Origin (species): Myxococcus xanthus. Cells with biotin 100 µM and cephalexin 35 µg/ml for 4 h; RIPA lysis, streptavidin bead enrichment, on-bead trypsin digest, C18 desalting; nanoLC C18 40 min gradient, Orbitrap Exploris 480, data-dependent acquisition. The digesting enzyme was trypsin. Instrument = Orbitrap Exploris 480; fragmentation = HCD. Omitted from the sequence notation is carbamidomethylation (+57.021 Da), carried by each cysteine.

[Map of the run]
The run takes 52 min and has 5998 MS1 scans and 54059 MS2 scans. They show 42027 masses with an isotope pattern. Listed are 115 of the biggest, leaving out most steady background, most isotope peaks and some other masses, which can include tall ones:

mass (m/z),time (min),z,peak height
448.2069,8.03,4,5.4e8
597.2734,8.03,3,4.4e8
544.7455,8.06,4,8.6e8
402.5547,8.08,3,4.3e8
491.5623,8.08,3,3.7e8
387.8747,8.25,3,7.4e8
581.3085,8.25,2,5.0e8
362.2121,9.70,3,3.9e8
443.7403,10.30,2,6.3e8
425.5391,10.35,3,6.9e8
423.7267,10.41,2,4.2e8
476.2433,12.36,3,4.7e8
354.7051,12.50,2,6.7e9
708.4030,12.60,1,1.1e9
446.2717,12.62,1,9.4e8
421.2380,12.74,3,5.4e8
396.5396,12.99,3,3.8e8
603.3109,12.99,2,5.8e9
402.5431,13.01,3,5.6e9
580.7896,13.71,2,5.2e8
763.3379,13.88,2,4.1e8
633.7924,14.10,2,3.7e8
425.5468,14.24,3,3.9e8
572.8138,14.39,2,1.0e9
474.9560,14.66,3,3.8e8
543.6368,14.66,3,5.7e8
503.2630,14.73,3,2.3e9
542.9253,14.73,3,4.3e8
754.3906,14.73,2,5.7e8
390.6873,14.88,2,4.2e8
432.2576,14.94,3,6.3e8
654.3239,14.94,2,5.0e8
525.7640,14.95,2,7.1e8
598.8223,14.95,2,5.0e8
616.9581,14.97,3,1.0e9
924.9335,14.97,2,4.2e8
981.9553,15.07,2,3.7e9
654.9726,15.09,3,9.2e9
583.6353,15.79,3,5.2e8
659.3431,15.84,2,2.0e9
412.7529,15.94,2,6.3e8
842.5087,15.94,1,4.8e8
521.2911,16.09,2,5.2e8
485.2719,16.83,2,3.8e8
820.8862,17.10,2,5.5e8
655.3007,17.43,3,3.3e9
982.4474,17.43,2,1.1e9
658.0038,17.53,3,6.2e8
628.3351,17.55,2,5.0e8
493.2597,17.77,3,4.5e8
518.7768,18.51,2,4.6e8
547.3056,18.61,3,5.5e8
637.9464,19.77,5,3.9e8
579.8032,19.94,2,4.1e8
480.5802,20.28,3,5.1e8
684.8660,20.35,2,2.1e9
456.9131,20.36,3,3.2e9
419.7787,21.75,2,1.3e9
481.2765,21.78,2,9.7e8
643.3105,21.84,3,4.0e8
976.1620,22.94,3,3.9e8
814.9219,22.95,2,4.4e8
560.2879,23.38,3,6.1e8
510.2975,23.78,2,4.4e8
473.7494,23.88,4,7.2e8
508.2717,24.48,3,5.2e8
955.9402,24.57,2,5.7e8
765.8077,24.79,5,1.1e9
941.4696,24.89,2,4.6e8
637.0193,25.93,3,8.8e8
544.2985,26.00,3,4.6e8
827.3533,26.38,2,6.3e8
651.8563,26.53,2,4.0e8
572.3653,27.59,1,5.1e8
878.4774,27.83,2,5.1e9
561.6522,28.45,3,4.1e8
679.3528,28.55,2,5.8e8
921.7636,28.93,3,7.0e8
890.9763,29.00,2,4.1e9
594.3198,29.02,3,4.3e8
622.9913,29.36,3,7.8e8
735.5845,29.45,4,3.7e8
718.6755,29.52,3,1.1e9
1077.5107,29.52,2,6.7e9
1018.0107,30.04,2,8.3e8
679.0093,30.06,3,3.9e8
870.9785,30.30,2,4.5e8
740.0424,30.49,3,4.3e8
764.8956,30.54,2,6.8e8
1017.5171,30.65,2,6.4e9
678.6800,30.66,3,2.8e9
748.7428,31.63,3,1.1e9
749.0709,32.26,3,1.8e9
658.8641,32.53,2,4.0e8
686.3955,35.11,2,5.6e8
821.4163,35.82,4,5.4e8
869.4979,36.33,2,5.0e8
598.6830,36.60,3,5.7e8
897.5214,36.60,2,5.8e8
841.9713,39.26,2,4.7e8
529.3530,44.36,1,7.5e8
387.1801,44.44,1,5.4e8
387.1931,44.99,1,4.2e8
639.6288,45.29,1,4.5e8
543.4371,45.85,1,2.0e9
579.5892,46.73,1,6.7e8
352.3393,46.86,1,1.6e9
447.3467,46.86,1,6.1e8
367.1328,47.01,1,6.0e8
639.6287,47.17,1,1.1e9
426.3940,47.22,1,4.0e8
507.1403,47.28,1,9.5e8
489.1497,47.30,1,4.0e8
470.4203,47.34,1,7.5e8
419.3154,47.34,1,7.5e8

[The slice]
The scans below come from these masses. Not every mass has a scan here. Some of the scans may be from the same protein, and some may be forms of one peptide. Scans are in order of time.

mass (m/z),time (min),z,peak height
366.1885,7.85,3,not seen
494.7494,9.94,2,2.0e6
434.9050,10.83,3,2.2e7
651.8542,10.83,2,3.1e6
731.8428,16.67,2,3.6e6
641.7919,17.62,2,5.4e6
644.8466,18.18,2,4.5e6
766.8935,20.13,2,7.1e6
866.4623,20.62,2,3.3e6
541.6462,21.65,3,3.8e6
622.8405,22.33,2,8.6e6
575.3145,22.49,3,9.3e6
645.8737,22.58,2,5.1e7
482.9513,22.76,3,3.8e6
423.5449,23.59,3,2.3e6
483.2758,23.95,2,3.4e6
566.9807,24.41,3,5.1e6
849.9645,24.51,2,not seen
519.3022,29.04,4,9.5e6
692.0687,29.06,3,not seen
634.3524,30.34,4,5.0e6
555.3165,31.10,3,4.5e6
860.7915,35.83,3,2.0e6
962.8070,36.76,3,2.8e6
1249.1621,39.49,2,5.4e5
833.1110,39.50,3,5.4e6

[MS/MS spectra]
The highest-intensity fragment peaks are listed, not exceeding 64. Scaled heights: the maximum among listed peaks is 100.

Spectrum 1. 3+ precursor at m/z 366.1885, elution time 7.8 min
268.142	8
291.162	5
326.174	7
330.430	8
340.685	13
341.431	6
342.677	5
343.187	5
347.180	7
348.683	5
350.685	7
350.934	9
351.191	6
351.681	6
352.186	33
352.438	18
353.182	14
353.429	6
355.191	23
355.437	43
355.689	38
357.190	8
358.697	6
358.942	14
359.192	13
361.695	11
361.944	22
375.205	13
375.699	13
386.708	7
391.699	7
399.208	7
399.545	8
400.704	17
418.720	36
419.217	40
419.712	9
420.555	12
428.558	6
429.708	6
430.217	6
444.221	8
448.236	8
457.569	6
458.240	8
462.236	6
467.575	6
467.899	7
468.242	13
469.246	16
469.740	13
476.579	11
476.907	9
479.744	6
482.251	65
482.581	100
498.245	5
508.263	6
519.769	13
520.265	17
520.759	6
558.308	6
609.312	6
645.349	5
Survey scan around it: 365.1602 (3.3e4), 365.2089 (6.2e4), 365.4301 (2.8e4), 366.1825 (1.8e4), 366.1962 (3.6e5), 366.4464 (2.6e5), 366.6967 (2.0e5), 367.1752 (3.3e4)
Proposed peptide: unassigned

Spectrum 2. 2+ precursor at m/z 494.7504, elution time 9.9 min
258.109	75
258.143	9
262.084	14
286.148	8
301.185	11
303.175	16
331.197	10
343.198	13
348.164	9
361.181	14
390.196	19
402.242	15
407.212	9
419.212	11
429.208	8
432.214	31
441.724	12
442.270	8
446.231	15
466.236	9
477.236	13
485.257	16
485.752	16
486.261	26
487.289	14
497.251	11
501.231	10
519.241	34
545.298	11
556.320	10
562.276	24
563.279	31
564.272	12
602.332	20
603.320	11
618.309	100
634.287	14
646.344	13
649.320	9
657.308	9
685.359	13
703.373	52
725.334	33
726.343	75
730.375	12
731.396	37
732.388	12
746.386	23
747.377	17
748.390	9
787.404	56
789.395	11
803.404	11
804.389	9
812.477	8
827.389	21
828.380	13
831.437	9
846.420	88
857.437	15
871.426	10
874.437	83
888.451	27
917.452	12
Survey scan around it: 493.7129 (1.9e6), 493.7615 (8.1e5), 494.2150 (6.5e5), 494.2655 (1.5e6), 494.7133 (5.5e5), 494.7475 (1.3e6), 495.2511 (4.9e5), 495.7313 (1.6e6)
Proposed peptide: AADIVENEK (near certain)
From: Aspartate 1-decarboxylase (panD, Q1CXC6)
Marked peaks:
y5: 618.309
y7: 846.420
b3: 258.109
y6: 731.396
y4: 519.241
y3: 390.196
prec-H2O^2: 485.752
y8: 917.452
y4-H2O: 501.231
y2-H2O: 258.143

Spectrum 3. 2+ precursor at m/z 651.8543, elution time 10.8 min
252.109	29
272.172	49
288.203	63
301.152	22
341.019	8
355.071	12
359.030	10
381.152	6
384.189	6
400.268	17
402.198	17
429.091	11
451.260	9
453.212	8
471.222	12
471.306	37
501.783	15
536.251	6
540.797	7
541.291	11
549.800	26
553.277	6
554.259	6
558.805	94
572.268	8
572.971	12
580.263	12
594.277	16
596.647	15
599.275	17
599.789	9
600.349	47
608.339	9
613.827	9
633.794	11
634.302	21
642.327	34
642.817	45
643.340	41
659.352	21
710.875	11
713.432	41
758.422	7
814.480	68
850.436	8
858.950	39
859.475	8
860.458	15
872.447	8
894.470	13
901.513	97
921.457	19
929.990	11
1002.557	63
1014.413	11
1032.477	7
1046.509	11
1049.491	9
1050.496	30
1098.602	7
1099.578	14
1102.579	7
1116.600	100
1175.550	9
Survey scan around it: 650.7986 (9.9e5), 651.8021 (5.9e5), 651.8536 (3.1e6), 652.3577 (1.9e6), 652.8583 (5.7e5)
Proposed peptide: SVNTSTLEAKPR (near certain)
From: Large ribosomal subunit protein bL25 (rplY, Q1D293)
Marked peaks:
y10: 1116.600
y8: 901.513
y10^2: 558.805
y7: 814.480
y9: 1002.557
y2: 272.172
y5: 600.349
y6: 713.432
prec-NH3^2: 643.340
y4: 471.306
y10-H2O^2: 549.800
b3: 301.152
y3: 400.268
b4: 402.198
y9^2: 501.783
y10-NH3: 1099.578
b5-H2O: 471.222
y11^2: 608.339
y8^2: 451.260
b6-H2O: 572.268
y10-H2O: 1098.602
b4-H2O: 384.189

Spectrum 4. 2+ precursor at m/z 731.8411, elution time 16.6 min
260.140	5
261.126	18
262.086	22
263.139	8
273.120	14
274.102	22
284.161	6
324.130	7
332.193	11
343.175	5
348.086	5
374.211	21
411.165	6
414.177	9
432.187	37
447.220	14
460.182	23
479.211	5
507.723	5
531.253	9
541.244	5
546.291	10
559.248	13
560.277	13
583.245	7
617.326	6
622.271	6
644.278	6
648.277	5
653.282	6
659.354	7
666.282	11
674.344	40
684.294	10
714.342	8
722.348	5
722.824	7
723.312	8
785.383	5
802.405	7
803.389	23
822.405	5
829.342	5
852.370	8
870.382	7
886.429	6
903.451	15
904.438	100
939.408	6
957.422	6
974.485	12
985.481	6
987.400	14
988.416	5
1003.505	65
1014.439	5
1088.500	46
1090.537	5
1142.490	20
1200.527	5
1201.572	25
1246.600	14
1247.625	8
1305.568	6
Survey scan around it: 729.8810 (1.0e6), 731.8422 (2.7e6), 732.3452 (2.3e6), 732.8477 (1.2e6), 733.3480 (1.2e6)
Proposed peptide: SEGWVTEGAVDNAK (near certain)
From: SCP-2 sterol transfer family protein (BHS09_14285, A0A4Y6B1F3)
Marked peaks:
y9: 904.438
y10: 1003.505
y7: 674.344
a4: 432.187
y8: 803.389
b4: 460.182
b3: 274.102
y12: 1246.600
y4: 447.220
b5: 559.248
y3: 332.193
y5: 546.291
a5: 531.253
y6: 617.326
y9-H2O: 886.429
y8-H2O: 785.383
internal GWV: 343.175
b5-H2O: 541.244

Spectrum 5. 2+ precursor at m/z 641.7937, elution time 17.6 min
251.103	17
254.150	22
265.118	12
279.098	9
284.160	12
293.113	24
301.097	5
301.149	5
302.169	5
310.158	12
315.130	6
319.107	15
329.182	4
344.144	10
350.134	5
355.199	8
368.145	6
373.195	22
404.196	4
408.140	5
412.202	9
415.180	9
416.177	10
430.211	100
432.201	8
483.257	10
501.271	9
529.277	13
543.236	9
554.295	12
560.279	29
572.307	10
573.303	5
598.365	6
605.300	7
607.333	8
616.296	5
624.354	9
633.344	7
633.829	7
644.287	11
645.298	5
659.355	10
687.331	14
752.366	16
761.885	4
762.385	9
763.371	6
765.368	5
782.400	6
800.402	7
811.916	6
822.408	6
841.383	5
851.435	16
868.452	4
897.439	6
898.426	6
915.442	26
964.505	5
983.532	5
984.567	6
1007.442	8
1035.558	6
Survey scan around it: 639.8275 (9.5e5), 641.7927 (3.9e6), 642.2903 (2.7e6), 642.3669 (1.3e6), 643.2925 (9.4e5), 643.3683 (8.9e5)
Proposed peptide: ATVTQADLDYEG (very likely)
From: Aspartate 1-decarboxylase (panD, Q1CXC6)
Marked peaks:
b9: 915.442
b3-H2O: 254.150
b7: 687.331
b6-H2O: 554.295
internal TVT-H2O: 284.160
b6: 572.307
b5-H2O: 483.257
internal DLD: 344.144
internal TQAD: 416.177
internal ADLD: 415.180
b5: 501.271
b4-H2O: 355.199
b8: 800.402
b9-NH3: 898.426
b8-H2O: 782.400
b9-H2O: 897.439
y3: 368.145
internal QAD: 315.130
internal TQA: 301.149
internal DYE: 408.140
internal TVT: 302.169
y3-H2O: 350.134
internal VTQ: 329.182

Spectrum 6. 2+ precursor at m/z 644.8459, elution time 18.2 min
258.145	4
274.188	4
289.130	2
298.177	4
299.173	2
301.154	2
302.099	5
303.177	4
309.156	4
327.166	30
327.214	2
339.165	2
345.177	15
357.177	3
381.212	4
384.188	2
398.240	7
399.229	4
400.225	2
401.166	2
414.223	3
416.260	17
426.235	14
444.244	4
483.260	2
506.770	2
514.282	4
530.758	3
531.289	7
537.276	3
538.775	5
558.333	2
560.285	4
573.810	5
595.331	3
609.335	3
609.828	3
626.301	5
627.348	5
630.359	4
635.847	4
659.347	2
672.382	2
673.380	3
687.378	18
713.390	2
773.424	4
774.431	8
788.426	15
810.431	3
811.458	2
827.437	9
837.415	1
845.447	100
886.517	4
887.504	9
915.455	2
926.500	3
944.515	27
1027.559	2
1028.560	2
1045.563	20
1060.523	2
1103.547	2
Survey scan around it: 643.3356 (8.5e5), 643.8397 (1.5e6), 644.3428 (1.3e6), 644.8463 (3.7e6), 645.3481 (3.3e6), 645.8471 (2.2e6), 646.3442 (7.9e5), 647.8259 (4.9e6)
Proposed peptide: SGVTVGTGVDLGAR (near certain)
From: Pesticin (BHS09_25825, A0AAE6G3Q6)
Marked peaks:
y9: 845.447
b4-H2O: 327.166
y10: 944.515
y11: 1045.563
y7: 687.378
y4: 416.260
y8: 788.426
b4: 345.177
b5-H2O: 426.235
y9-H2O: 827.437
y5: 531.289
prec-H2O^2: 635.847
y11-H2O^2: 514.282
y6: 630.359
internal GVT: 258.145
b5: 444.244
y3: 303.177
y10-H2O: 926.500
y9-H2O^2: 414.223
internal DLGA: 357.177
y11-H2O iso1: 1028.560
y11-H2O: 1027.559
b6-H2O: 483.260

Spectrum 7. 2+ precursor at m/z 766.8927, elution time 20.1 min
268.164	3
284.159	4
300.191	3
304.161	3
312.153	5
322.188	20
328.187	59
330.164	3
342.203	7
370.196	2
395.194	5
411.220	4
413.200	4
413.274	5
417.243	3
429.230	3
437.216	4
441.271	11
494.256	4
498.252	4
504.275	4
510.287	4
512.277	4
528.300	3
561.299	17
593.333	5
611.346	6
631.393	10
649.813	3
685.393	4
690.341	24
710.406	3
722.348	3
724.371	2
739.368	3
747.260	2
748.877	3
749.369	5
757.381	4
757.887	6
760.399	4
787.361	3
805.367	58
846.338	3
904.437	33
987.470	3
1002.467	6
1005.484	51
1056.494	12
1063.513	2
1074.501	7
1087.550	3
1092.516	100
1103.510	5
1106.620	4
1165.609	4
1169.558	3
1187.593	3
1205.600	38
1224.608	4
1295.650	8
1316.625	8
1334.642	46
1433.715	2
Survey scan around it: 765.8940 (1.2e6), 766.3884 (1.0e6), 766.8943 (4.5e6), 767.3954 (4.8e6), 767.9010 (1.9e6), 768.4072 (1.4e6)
Proposed peptide: VVELSTVDEGSLER (near certain)
From: DUF4177 domain-containing protein (HNV28_29860, A0A7Y4IPN9)
Marked peaks:
y10: 1092.516
b3: 328.187
y7: 805.367
y9: 1005.484
y12: 1334.642
y11: 1205.600
y8: 904.437
y6: 690.341
y5: 561.299
b4: 441.271
y12-H2O: 1316.625
internal VEL: 342.203
y10-H2O: 1074.501
prec-H2O^2: 757.887
a4: 413.274
internal ELS-H2O: 312.153
y4: 504.275
b5-H2O: 510.287
b5: 528.300
internal ELS: 330.164
y9-H2O: 987.470
y3: 417.243
a3: 300.191
y2: 304.161
y7-H2O: 787.361
b7-H2O: 710.406
y11-H2O: 1187.593
y13: 1433.715

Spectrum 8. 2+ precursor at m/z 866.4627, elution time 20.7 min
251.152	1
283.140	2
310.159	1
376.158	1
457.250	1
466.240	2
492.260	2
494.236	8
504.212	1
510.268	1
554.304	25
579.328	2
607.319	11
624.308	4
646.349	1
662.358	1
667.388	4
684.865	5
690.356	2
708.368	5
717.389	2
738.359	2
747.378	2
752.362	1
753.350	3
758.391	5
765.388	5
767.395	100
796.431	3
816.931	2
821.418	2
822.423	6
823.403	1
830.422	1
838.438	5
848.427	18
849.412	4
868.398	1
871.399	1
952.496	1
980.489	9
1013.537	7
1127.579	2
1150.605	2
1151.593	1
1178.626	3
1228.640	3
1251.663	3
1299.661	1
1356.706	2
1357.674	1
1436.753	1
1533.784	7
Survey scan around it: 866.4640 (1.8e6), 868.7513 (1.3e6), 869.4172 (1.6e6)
Proposed peptide: VVPGQTK(bio)EIPGPQR (very likely)
From: Aspartate 1-decarboxylase (panD, Q1CXC6)
Marked peaks:
y12^2: 767.395
y5: 554.304
y12: 1533.784
y12-H2O^2: 758.391
y6: 667.388
y7: 796.431
y9: 1251.663
b9: 1178.626
internal PGQ: 283.140
y8: 1150.605
y10^2: 690.356
y13^2: 816.931
internal PGQTK(bio): 738.359
y4: 457.250

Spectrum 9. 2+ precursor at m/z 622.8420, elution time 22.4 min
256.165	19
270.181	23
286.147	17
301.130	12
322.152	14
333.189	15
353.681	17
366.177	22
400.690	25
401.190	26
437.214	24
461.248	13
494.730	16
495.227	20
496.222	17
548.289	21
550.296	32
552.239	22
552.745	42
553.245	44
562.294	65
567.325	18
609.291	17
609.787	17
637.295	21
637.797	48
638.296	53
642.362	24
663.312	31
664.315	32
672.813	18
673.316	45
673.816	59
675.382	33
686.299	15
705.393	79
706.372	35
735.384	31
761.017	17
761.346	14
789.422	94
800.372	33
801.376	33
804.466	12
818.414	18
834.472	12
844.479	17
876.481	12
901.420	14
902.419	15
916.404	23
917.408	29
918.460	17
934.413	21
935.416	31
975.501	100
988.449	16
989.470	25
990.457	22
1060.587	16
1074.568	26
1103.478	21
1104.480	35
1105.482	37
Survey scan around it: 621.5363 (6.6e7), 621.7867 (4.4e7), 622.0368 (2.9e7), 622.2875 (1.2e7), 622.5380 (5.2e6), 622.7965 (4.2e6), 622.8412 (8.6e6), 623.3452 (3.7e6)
Proposed peptide: VAVWNITQGTR (near certain)
From: Aspartate 1-decarboxylase (panD, Q1CXC6)
Marked peaks:
y8: 975.501
y7: 789.422
y5: 562.294
y6: 675.382
y9: 1074.568
b3: 270.181
y3: 333.189
y4: 461.248

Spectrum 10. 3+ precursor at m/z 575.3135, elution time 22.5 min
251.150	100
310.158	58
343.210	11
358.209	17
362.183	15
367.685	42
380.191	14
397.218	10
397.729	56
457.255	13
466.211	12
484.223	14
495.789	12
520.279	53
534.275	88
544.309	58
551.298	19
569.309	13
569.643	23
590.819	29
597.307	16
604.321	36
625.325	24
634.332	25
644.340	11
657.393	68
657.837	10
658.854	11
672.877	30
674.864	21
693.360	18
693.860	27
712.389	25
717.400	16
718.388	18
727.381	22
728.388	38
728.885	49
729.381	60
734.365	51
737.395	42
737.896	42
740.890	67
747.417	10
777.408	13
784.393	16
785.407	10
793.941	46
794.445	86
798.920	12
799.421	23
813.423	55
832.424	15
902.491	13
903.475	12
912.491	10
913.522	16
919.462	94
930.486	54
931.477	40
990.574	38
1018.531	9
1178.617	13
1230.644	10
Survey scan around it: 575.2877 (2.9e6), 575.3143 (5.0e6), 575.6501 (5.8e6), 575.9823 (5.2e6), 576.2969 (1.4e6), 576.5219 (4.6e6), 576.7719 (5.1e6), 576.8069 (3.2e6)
Proposed peptide: HLEK(bio)PVHISVNPK (very likely)
From: Large ribosomal subunit protein bL25 (rplY, Q1D293)
Marked peaks:
b2: 251.150
b7^2: 534.275
y7: 794.445
y6: 657.393
b11^2: 740.890
y11-NH3^2 iso1: 729.381
y5: 544.309
y7^2: 397.729
b6: 930.486
b4: 734.365
y11-NH3^2: 728.885
y12^2: 793.941
y11^2 iso1: 737.896
y11^2: 737.395
b4^2: 367.685
y11-H2O^2: 728.388
y9: 990.574
y10^2: 672.877
b8^2: 590.819
b9^2: 634.332
b9-H2O^2: 625.325
prec-NH3^3: 569.643
b10-H2O^2: 674.864
internal K(bio)PV: 551.298
y3: 358.209
internal LEK(bio): 597.307
b3-H2O: 362.183
b3: 380.191
internal EK(bio): 484.223
prec-H2O^3: 569.309
a6: 902.491
y9^2: 495.789
internal EK(bio)-H2O: 466.211

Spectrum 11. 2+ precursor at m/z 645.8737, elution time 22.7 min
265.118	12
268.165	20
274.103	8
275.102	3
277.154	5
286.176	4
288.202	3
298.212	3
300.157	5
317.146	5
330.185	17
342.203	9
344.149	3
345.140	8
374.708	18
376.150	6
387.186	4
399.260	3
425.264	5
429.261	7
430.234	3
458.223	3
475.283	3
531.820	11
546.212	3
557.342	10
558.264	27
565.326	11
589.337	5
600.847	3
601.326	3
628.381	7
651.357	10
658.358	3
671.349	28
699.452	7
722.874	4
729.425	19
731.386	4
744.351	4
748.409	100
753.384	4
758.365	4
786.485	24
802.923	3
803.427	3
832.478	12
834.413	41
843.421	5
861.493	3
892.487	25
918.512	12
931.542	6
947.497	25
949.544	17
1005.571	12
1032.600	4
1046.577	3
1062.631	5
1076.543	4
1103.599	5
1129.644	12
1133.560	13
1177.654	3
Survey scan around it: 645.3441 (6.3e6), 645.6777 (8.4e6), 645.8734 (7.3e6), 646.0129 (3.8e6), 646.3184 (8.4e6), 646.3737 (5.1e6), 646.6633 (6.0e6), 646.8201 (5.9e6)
Proposed peptide: LDLYSSLRPVK (very likely)
From: Isocitrate dehydrogenase, NAD-dependent (MXAN_6337, Q1CYR1)
Marked peaks:
y7: 786.485
y8: 949.544
y9^2: 531.820
b3: 342.203
y6: 699.452
y8-H2O: 931.542
y9: 1062.631
y10^2: 589.337
y8^2: 475.283
y10: 1177.654
Looks chimeric with: VMVVVSDTGQGIPPEHLR, charge 3, m/z 645.34; its peaks: y2 288.202, b3 330.185, y3 425.264, y5 651.357, y6 748.409, y7 861.493, y8 918.512, y9 1046.577, y10 1103.599

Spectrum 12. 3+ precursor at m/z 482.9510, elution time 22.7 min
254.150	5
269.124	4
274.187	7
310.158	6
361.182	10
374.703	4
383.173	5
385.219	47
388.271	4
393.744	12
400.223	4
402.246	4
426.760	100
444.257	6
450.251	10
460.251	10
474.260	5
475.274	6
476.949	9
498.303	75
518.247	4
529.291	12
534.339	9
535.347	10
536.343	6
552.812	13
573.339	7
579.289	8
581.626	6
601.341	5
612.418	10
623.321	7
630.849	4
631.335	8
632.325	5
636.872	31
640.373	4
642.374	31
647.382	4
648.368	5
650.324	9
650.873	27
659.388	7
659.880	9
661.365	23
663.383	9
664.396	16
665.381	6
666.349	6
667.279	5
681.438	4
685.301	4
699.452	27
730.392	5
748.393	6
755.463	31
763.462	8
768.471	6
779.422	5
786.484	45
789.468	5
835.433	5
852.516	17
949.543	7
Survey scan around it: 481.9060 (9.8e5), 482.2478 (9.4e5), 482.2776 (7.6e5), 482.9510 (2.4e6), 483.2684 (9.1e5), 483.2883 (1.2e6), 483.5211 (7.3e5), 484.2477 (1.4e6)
Against scan 11, this peptide measures about 156.10 Da heavier. Recurring here: that scan's y6, y7, y8 and y8^2. Moved by the same mass: that scan's b3 to 498.303 (b4 here).
Proposed peptide: RLDLYSSLRPVK (near certain)
From: Isocitrate dehydrogenase, NAD-dependent (MXAN_6337, Q1CYR1)
Marked peaks:
b4: 498.303
b3: 385.219
y7: 786.484
y11-H2O^2: 636.872
y6: 699.452
b11^2: 650.873
b5: 661.365
b9^2: 552.812
y7^2: 393.744
y5: 612.418
prec-H2O^3: 476.949
y8: 949.543
y8^2: 475.274
y7-H2O: 768.471
b6: 748.393
internal SSLR: 444.257
b7: 835.433
b6-H2O: 730.392
b10^2: 601.341
b6^2: 374.703
y6-H2O: 681.438

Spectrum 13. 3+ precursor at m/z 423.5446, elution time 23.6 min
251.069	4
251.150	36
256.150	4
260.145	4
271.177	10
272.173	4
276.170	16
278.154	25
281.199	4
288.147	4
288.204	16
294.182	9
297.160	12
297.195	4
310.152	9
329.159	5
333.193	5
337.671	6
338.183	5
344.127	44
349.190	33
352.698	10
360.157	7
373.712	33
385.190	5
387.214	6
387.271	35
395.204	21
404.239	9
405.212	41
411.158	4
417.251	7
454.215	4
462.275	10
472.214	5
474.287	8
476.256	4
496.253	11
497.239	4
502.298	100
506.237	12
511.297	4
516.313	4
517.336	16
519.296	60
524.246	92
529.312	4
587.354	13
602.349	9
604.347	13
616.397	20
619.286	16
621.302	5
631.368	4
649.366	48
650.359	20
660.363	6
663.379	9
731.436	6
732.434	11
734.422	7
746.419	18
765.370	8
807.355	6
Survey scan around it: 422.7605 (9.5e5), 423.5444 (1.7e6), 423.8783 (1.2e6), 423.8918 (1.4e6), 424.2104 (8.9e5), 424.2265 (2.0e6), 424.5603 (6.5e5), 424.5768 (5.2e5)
Proposed peptide: FKPMDMGLAMK (near certain)
From: SCP-2 sterol transfer family protein (BHS09_14285, A0A4Y6B1F3)
Marked peaks:
y5: 519.296
y3: 349.190
y2: 278.154
b5: 619.286
b2: 276.170
y4: 462.275
b5^2: 310.152
y7: 765.370
b7: 807.355
y9^2: 497.239
y2-H2O: 260.145
Looks chimeric with: HISGEPFDVLR, charge 3, m/z 423.89; its peaks: b2 251.150, y2 288.204, b3 338.183, y3 387.271, b4 395.204, y4 502.298, b5 524.246, b6 621.302, y5 649.366, y6 746.419

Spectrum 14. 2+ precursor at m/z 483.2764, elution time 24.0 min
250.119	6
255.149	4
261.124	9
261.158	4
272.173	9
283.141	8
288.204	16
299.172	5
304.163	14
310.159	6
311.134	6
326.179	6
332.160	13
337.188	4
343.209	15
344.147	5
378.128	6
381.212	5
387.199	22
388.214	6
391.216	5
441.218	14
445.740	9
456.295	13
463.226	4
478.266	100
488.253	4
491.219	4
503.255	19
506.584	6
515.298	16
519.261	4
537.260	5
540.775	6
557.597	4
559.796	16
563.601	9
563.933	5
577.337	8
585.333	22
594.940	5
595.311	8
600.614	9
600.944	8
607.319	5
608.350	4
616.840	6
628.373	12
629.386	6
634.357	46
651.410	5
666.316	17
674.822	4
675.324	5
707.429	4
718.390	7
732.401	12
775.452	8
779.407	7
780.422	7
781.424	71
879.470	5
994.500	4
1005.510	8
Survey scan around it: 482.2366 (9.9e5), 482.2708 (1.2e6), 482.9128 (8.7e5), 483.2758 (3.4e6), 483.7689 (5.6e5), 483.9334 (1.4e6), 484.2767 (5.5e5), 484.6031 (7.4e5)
Proposed peptide: ALFGVPYAK (near certain)
From: FHA/GAF domain protein (MXAN_6571, Q1CY30)
Marked peaks:
y4: 478.266
y7: 781.424
y6: 634.357
b6: 585.333
internal FGV: 304.163
internal PYA: 332.160
y5: 577.337
y3: 381.212
y7^2: 391.216
Looks chimeric with: LKGSGQFFELPAR, charge 3, m/z 483.93; its peaks: y3 343.209, y4 456.295, b7 718.390, y6 732.401, y7 879.470, b9 994.500

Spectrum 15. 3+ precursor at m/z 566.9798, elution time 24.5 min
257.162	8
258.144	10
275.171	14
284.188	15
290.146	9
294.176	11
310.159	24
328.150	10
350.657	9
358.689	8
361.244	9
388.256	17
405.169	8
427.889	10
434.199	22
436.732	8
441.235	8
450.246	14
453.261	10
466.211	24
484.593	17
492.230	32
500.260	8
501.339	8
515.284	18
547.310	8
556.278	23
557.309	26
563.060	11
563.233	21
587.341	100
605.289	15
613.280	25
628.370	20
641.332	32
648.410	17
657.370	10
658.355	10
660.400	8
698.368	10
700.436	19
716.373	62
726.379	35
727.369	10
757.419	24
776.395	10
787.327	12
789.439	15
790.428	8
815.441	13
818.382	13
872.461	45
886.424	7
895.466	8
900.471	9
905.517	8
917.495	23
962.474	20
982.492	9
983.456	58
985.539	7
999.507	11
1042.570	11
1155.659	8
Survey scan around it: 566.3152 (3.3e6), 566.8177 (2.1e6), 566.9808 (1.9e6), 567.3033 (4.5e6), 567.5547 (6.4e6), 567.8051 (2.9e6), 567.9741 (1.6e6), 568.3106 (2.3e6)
Proposed peptide: SAKDIIENQIPETLK (very likely)
From: SCP-2 sterol transfer family protein (BHS09_14285, A0A4Y6B1F3)
Marked peaks:
y5: 587.341
b7: 757.419
b6: 628.370
y6: 700.436
b5: 515.284
b9: 999.507
y5^2: 294.176
b5^2: 258.144
y12-NH3^2: 698.368
internal PET: 328.150
y3: 361.244
b9-NH3: 982.492
b9^2: 500.260
internal IPET: 441.235
Looks chimeric with: IRFPSDVGLGIKPVSHEGSDR, charge 4, m/z 567.30; its peaks: y2 290.146, y4 434.199, b6 716.373, b7 815.441, b8 872.461, y9 983.456, b10 1042.570, b11 1155.659

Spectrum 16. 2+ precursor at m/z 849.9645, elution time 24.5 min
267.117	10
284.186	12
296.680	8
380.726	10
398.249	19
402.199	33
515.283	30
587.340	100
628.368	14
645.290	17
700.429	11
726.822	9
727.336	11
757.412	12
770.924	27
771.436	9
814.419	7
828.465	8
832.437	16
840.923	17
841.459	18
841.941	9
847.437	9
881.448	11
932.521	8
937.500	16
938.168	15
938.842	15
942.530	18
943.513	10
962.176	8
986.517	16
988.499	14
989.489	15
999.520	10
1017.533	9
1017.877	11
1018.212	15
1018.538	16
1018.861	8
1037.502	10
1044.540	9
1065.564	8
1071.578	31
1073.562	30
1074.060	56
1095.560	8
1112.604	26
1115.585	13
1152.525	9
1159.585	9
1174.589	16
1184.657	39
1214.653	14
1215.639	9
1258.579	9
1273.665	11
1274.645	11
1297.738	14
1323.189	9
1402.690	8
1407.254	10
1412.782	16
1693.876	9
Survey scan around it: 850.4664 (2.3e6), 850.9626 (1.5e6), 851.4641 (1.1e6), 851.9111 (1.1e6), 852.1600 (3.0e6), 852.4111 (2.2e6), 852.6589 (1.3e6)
The same neutral mass as scan 15, in a different charge state and at about the same time. The peaks in common include that scan's b5, b6, b7, b9, y5 and y6.
Proposed peptide: SAKDIIENQIPETLK (near certain)
From: SCP-2 sterol transfer family protein (BHS09_14285, A0A4Y6B1F3)
Marked peaks:
y5: 587.340
y10: 1184.657
b4: 402.199
y9: 1071.578
b5: 515.283
y13^2: 770.924
b10: 1112.604
prec-NH3^2: 841.459
y8: 942.530
y12: 1412.782
y11: 1297.738
b6: 628.368
b7: 757.412
y6: 700.429
b9: 999.520
b10-NH3: 1095.560

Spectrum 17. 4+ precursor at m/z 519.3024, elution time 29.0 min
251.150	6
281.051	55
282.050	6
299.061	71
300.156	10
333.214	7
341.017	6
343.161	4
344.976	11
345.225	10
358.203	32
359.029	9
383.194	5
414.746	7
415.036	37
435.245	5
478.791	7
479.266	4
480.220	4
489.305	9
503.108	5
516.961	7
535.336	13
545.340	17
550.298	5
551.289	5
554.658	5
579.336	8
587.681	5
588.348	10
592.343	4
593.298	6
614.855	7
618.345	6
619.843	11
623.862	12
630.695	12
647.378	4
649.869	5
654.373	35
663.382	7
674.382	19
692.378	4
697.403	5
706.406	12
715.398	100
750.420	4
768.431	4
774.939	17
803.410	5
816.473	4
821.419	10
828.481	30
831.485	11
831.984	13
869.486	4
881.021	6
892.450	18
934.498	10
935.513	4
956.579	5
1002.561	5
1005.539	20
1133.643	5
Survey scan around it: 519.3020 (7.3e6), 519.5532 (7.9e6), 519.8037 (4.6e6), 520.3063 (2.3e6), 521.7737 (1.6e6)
Proposed peptide: IAEVLHINDLKLPEGVSVK (near certain)
From: Large ribosomal subunit protein bL25 (rplY, Q1D293)
Marked peaks:
y7: 715.398
y18^3: 654.373
y7^2: 358.203
y8: 828.481
b9: 1005.539
y14^2: 774.939
y10^2: 535.336
y15^2 iso1: 831.984
y13^2: 706.406
b11^2: 623.862
y17^3: 630.695
y15^2: 831.485
internal AEV: 300.156
y5: 489.305
y9^2: 478.791
b6: 663.382
y3: 333.214
y14^3: 516.961
b11-H2O^2: 614.855
y8^2: 414.746
y6: 618.345
y16^2: 881.021
internal LH: 251.150
y12^2: 649.869
y16^3: 587.681
y13-H2O^2: 697.403
y9: 956.579
y15^3: 554.658
internal PEGV: 383.194
internal HIND: 480.220
internal IND: 343.161

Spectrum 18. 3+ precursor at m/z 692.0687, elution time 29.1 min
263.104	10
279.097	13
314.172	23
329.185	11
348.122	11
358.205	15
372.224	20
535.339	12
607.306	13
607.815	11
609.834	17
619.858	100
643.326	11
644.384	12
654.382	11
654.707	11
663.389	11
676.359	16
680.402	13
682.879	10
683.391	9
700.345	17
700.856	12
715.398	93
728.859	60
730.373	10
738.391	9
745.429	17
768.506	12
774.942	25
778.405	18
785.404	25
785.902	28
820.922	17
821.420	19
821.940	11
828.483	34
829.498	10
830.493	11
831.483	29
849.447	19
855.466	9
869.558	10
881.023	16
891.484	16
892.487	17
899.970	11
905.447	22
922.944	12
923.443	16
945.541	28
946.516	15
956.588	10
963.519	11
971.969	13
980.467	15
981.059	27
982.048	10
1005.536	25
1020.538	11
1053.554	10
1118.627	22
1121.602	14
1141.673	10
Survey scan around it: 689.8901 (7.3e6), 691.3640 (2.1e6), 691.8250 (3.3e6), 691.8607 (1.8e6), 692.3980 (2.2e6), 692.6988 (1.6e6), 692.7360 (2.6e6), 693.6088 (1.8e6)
Same neutral mass as scan 17, at another charge and at about the same time. Shared peaks include scan 17's y7, y7^2, y8, y9, y10^2, y14^2, y15^2 and y16^2.
Proposed peptide: IAEVLHINDLKLPEGVSVK (near certain)
From: Large ribosomal subunit protein bL25 (rplY, Q1D293)
Marked peaks:
y7: 715.398
y8: 828.483
y15^2: 831.483
y17^2: 945.541
y18^2: 981.059
y14^2: 774.942
b9: 1005.536
b3: 314.172
b10: 1118.627
y16^2: 881.023
y7^2: 358.205
b12^2: 680.402
y10^2: 535.339
b6: 663.389
y9: 956.588

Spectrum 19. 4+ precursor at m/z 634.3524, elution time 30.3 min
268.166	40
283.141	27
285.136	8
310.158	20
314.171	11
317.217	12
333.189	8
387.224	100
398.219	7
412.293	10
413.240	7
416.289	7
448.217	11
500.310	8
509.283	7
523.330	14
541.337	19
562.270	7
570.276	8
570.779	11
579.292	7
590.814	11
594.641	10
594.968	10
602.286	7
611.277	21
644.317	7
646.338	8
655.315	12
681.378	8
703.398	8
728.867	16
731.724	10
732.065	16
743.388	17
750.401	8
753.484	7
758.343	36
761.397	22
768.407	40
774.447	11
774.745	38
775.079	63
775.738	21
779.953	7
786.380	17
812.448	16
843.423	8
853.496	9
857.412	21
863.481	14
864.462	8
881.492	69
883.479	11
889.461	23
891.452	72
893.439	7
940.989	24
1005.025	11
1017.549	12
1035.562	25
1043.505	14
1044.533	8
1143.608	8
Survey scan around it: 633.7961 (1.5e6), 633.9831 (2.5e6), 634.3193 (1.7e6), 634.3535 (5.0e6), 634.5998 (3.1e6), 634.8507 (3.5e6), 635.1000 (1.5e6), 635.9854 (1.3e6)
Proposed peptide: VLEALKVPLDFEYKDAGTEVVAK (very likely)
From: Isocitrate dehydrogenase, NAD-dependent (MXAN_6337, Q1CYR1)
Marked peaks:
y16^2: 891.452
y21^3 iso1: 775.079
y21^3: 774.745
y17^2: 940.989
y9: 889.461
y14^2: 786.380
y13^2: 728.867
y20^3 iso1: 732.065
y22^3: 812.448
y10: 1017.549
y3: 317.217
y11^2: 590.814
y8: 774.447
y18^2: 1005.025
internal LEA: 314.171
internal ALKV: 412.293
y20^3: 731.724
y16^3: 594.641
y7: 703.398
y12-H2O^2: 646.338
b13-H2O^2: 750.401
y4: 416.289
b4: 413.240
b7: 753.484
y10^2: 509.283
internal PLDFE: 602.286
Looks chimeric with: FHLYTVPGQVFYDASR, charge 3, m/z 633.98; its peaks: b2 285.136, y3 333.189, b3 398.219, y4 448.217, y5 611.277, y6 758.343, b6 761.397, y7 857.412

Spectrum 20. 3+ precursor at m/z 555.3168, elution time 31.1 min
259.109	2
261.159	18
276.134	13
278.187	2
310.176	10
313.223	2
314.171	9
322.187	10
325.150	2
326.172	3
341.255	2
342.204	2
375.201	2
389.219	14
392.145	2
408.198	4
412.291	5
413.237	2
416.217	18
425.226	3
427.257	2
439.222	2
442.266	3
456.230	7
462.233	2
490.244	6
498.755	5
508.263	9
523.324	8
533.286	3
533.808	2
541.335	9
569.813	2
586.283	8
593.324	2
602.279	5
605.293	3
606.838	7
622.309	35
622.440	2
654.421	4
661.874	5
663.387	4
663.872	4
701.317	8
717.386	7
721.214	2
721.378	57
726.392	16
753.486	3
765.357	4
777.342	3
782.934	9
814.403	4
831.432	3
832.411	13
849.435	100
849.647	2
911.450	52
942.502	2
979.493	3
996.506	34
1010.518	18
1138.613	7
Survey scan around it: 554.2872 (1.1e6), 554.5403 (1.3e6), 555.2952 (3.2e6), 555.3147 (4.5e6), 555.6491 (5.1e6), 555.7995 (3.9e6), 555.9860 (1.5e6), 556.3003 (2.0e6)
Compared with scan 19, the neutral mass is about 870.45 Da lighter. Shared peaks include scan 19's b4 and b7. Shifted by that mass, divided by the ion's charge: scan 19's y16^2 to 456.230 (y7^2 here), y18^2 to 569.813 (y9^2 here).
Proposed peptide: VLEALKVPLDFEYK (near certain)
From: Isocitrate dehydrogenase, NAD-dependent (MXAN_6337, Q1CYR1)
Marked peaks:
y7: 911.450
y8: 1010.518
y12^2: 726.392
y2: 310.176
internal LEA: 314.171
y13^2: 782.934
y5: 701.317
y4: 586.283
y7^2: 456.230
y12-H2O^2: 717.386
y9: 1138.613
internal ALKV: 412.291
internal PLDFE: 602.279
y11^2: 661.874
b6: 654.421
y6: 814.403
internal EALK: 442.266
internal PLD: 326.172
b7: 753.486
internal LKV: 341.255
internal ALK: 313.223
b4: 413.237
b3: 342.204
y9^2: 569.813
y3: 439.222
internal DFE: 392.145
internal LEAL: 427.257
Looks chimeric with: IFQVNWFR, charge 2, m/z 555.29; its peaks: b2 261.159, y2 322.187, b3 389.219, y3 508.263, y4 622.309, y5 721.378, y6 849.435, y7 996.506

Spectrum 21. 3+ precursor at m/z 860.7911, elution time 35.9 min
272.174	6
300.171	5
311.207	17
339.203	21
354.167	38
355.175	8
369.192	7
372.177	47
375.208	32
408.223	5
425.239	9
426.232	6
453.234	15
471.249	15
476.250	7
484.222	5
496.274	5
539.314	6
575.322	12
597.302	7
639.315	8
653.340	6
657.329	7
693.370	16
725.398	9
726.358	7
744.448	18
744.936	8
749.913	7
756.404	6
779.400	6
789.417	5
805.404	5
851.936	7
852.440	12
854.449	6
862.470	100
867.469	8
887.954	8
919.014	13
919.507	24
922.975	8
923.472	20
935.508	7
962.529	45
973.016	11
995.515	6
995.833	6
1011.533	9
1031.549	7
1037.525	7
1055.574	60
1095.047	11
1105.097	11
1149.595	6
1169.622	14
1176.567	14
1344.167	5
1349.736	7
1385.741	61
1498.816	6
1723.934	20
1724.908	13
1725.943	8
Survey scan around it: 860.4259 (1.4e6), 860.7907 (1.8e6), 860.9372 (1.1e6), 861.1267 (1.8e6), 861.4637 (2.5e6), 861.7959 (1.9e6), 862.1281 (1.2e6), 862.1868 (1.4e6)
Proposed peptide: EIEVWSLPGAIPEKIEVDVTPMK (near certain)
From: Large ribosomal subunit protein bL25 (rplY, Q1D293)
Marked peaks:
y16^2: 862.470
y12: 1385.741
y19^2: 1055.574
b3: 372.177
y18^2: 962.529
b3-H2O: 354.167
y3: 375.208
internal LPGA: 339.203
y16: 1723.934
y12^2: 693.370
b4: 471.249
b4-H2O: 453.234
y21^2: 1169.622
y17^2: 919.014
y5: 575.322
y20^2: 1105.097
b9: 1011.533
b5-H2O: 639.315
b16-NH3^2: 887.954
y13^2: 749.913
y4: 476.250
b5: 657.329
b6-H2O: 726.358
y9: 1031.549
y13: 1498.816
y7: 789.417

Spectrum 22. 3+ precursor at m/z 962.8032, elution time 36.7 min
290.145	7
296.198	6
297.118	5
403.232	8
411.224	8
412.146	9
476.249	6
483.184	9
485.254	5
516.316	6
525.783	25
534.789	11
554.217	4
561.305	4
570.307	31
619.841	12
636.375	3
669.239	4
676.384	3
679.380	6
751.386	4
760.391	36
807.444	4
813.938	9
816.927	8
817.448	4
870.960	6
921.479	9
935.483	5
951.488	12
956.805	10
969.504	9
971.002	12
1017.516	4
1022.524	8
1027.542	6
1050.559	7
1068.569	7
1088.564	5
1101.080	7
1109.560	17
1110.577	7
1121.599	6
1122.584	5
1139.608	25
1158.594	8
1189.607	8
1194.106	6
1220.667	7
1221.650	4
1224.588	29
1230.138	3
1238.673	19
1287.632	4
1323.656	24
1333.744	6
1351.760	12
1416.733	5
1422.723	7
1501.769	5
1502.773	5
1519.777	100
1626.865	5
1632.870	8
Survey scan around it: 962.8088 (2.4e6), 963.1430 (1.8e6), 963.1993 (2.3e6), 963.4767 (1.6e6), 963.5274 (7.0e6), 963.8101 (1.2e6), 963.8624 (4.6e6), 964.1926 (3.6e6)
Proposed peptide: QGQDAADFLAENPLNLTAEEVKELDR (very likely)
From: Pesticin (BHS09_25825, A0AAE6G3Q6)
Marked peaks:
y17^2: 971.002
prec-H2O^3: 956.805
b4-NH3: 412.146
y14^2: 813.938
b5-NH3: 483.184
y10: 1189.607
y3: 403.232
y20^2: 1158.594
y2: 290.145
y19^2: 1101.080
y18^2: 1027.542
y21^2: 1194.106
y15^2: 870.960
y16^2: 935.483
y14: 1626.865
y9: 1088.564
y12: 1416.733
b3-NH3: 297.118
b7-NH3: 669.239
b6-NH3: 554.217
y8: 1017.516

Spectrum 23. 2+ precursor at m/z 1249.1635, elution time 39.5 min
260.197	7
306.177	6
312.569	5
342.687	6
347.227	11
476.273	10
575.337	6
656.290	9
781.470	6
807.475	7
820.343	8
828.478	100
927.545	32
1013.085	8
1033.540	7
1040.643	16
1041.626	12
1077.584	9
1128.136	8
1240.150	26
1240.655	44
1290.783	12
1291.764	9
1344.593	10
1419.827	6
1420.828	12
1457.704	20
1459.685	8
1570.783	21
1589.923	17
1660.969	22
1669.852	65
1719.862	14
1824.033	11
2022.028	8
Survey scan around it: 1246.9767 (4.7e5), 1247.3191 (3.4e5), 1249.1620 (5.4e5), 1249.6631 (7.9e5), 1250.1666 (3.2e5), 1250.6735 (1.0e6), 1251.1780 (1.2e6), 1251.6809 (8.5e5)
Proposed peptide: ENTESLYAGLEHIIVPGVVESLK (near certain)
From: Isocitrate dehydrogenase, NAD-dependent (MXAN_6337, Q1CYR1)
Marked peaks:
y8: 828.478
b15: 1669.852
prec-NH3^2: 1240.655
y9: 927.545
prec-H2O^2: 1240.150
y16: 1660.969
b14: 1570.783
b13: 1457.704
y15: 1589.923
y10: 1040.643
y12: 1290.783
y17: 1824.033
y3: 347.227
y4: 476.273
b12: 1344.593
b6-H2O: 656.290
b19: 2022.028
b7-NH3: 820.343
y2: 260.197
y13: 1419.827
y5: 575.337

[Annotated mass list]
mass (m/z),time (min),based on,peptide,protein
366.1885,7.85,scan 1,unknown,-
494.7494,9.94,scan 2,AADIVENEK,panD
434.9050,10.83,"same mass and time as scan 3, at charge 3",SVNTSTLEAKPR,rplY
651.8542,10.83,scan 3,SVNTSTLEAKPR,rplY
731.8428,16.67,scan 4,SEGWVTEGAVDNAK,SCP-2 sterol transfer family protein (A0A4Y6B1F3)
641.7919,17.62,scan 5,ATVTQADLDYEG,panD
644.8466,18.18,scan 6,SGVTVGTGVDLGAR,Pesticin (A0AAE6G3Q6)
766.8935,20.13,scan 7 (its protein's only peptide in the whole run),VVELSTVDEGSLER,DUF4177 domain-containing protein (A0A7Y4IPN9) (rests on one peptide)
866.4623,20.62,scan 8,VVPGQTK(bio)EIPGPQR,panD
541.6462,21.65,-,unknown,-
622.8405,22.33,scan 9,VAVWNITQGTR,panD
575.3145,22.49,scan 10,HLEK(bio)PVHISVNPK,rplY
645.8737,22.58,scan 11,LDLYSSLRPVK,"Isocitrate dehydrogenase, NAD-dependent (Q1CYR1)"
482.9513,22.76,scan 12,RLDLYSSLRPVK,"Isocitrate dehydrogenase, NAD-dependent (Q1CYR1)"
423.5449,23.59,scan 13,FKPMDMGLAMK,SCP-2 sterol transfer family protein (A0A4Y6B1F3)
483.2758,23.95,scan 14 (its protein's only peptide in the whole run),ALFGVPYAK,FHA/GAF domain protein (Q1CY30) (rests on one peptide)
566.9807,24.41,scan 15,SAKDIIENQIPETLK,SCP-2 sterol transfer family protein (A0A4Y6B1F3)
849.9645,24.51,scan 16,SAKDIIENQIPETLK,SCP-2 sterol transfer family protein (A0A4Y6B1F3)
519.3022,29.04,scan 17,IAEVLHINDLKLPEGVSVK,rplY
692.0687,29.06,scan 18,IAEVLHINDLKLPEGVSVK,rplY
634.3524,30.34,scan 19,VLEALKVPLDFEYKDAGTEVVAK,"Isocitrate dehydrogenase, NAD-dependent (Q1CYR1)"
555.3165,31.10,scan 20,VLEALKVPLDFEYK,"Isocitrate dehydrogenase, NAD-dependent (Q1CYR1)"
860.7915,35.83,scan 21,EIEVWSLPGAIPEKIEVDVTPMK,rplY
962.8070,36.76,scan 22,QGQDAADFLAENPLNLTAEEVKELDR,Pesticin (A0AAE6G3Q6)
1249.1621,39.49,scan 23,ENTESLYAGLEHIIVPGVVESLK,"Isocitrate dehydrogenase, NAD-dependent (Q1CYR1)"
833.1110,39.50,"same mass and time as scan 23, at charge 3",ENTESLYAGLEHIIVPGVVESLK,"Isocitrate dehydrogenase, NAD-dependent (Q1CYR1)"

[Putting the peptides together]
- Scans 2, 5, 8 and 9: 4 peptides of Aspartate 1-decarboxylase (panD, Q1CXC6). These scans cover residues 13-24, 35-54 and 114-127 of its 130 residues.
- Scans 3, 10, 17, 18 and 21: 4 peptides of Large ribosomal subunit protein bL25 (rplY, Q1D293). These scans cover residues 2-13, 38-50 and 132-173 of its 220 residues.
- Scans 4, 13, 15 and 16: 3 peptides of SCP-2 sterol transfer family protein (BHS09_14285, A0A4Y6B1F3). These scans cover residues 2-16, 48-61 and 92-102 of its 107 residues.
- Scans 6 and 22: 2 peptides of Pesticin (BHS09_25825, A0AAE6G3Q6). These scans cover residues 115-128 and 153-178 of its 280 residues.
- Scans 11, 12, 19, 20 and 23: 5 peptides of Isocitrate dehydrogenase, NAD-dependent (MXAN_6337, Q1CYR1). These scans cover residues 26-48, 90-101 and 120-142 of its 334 residues.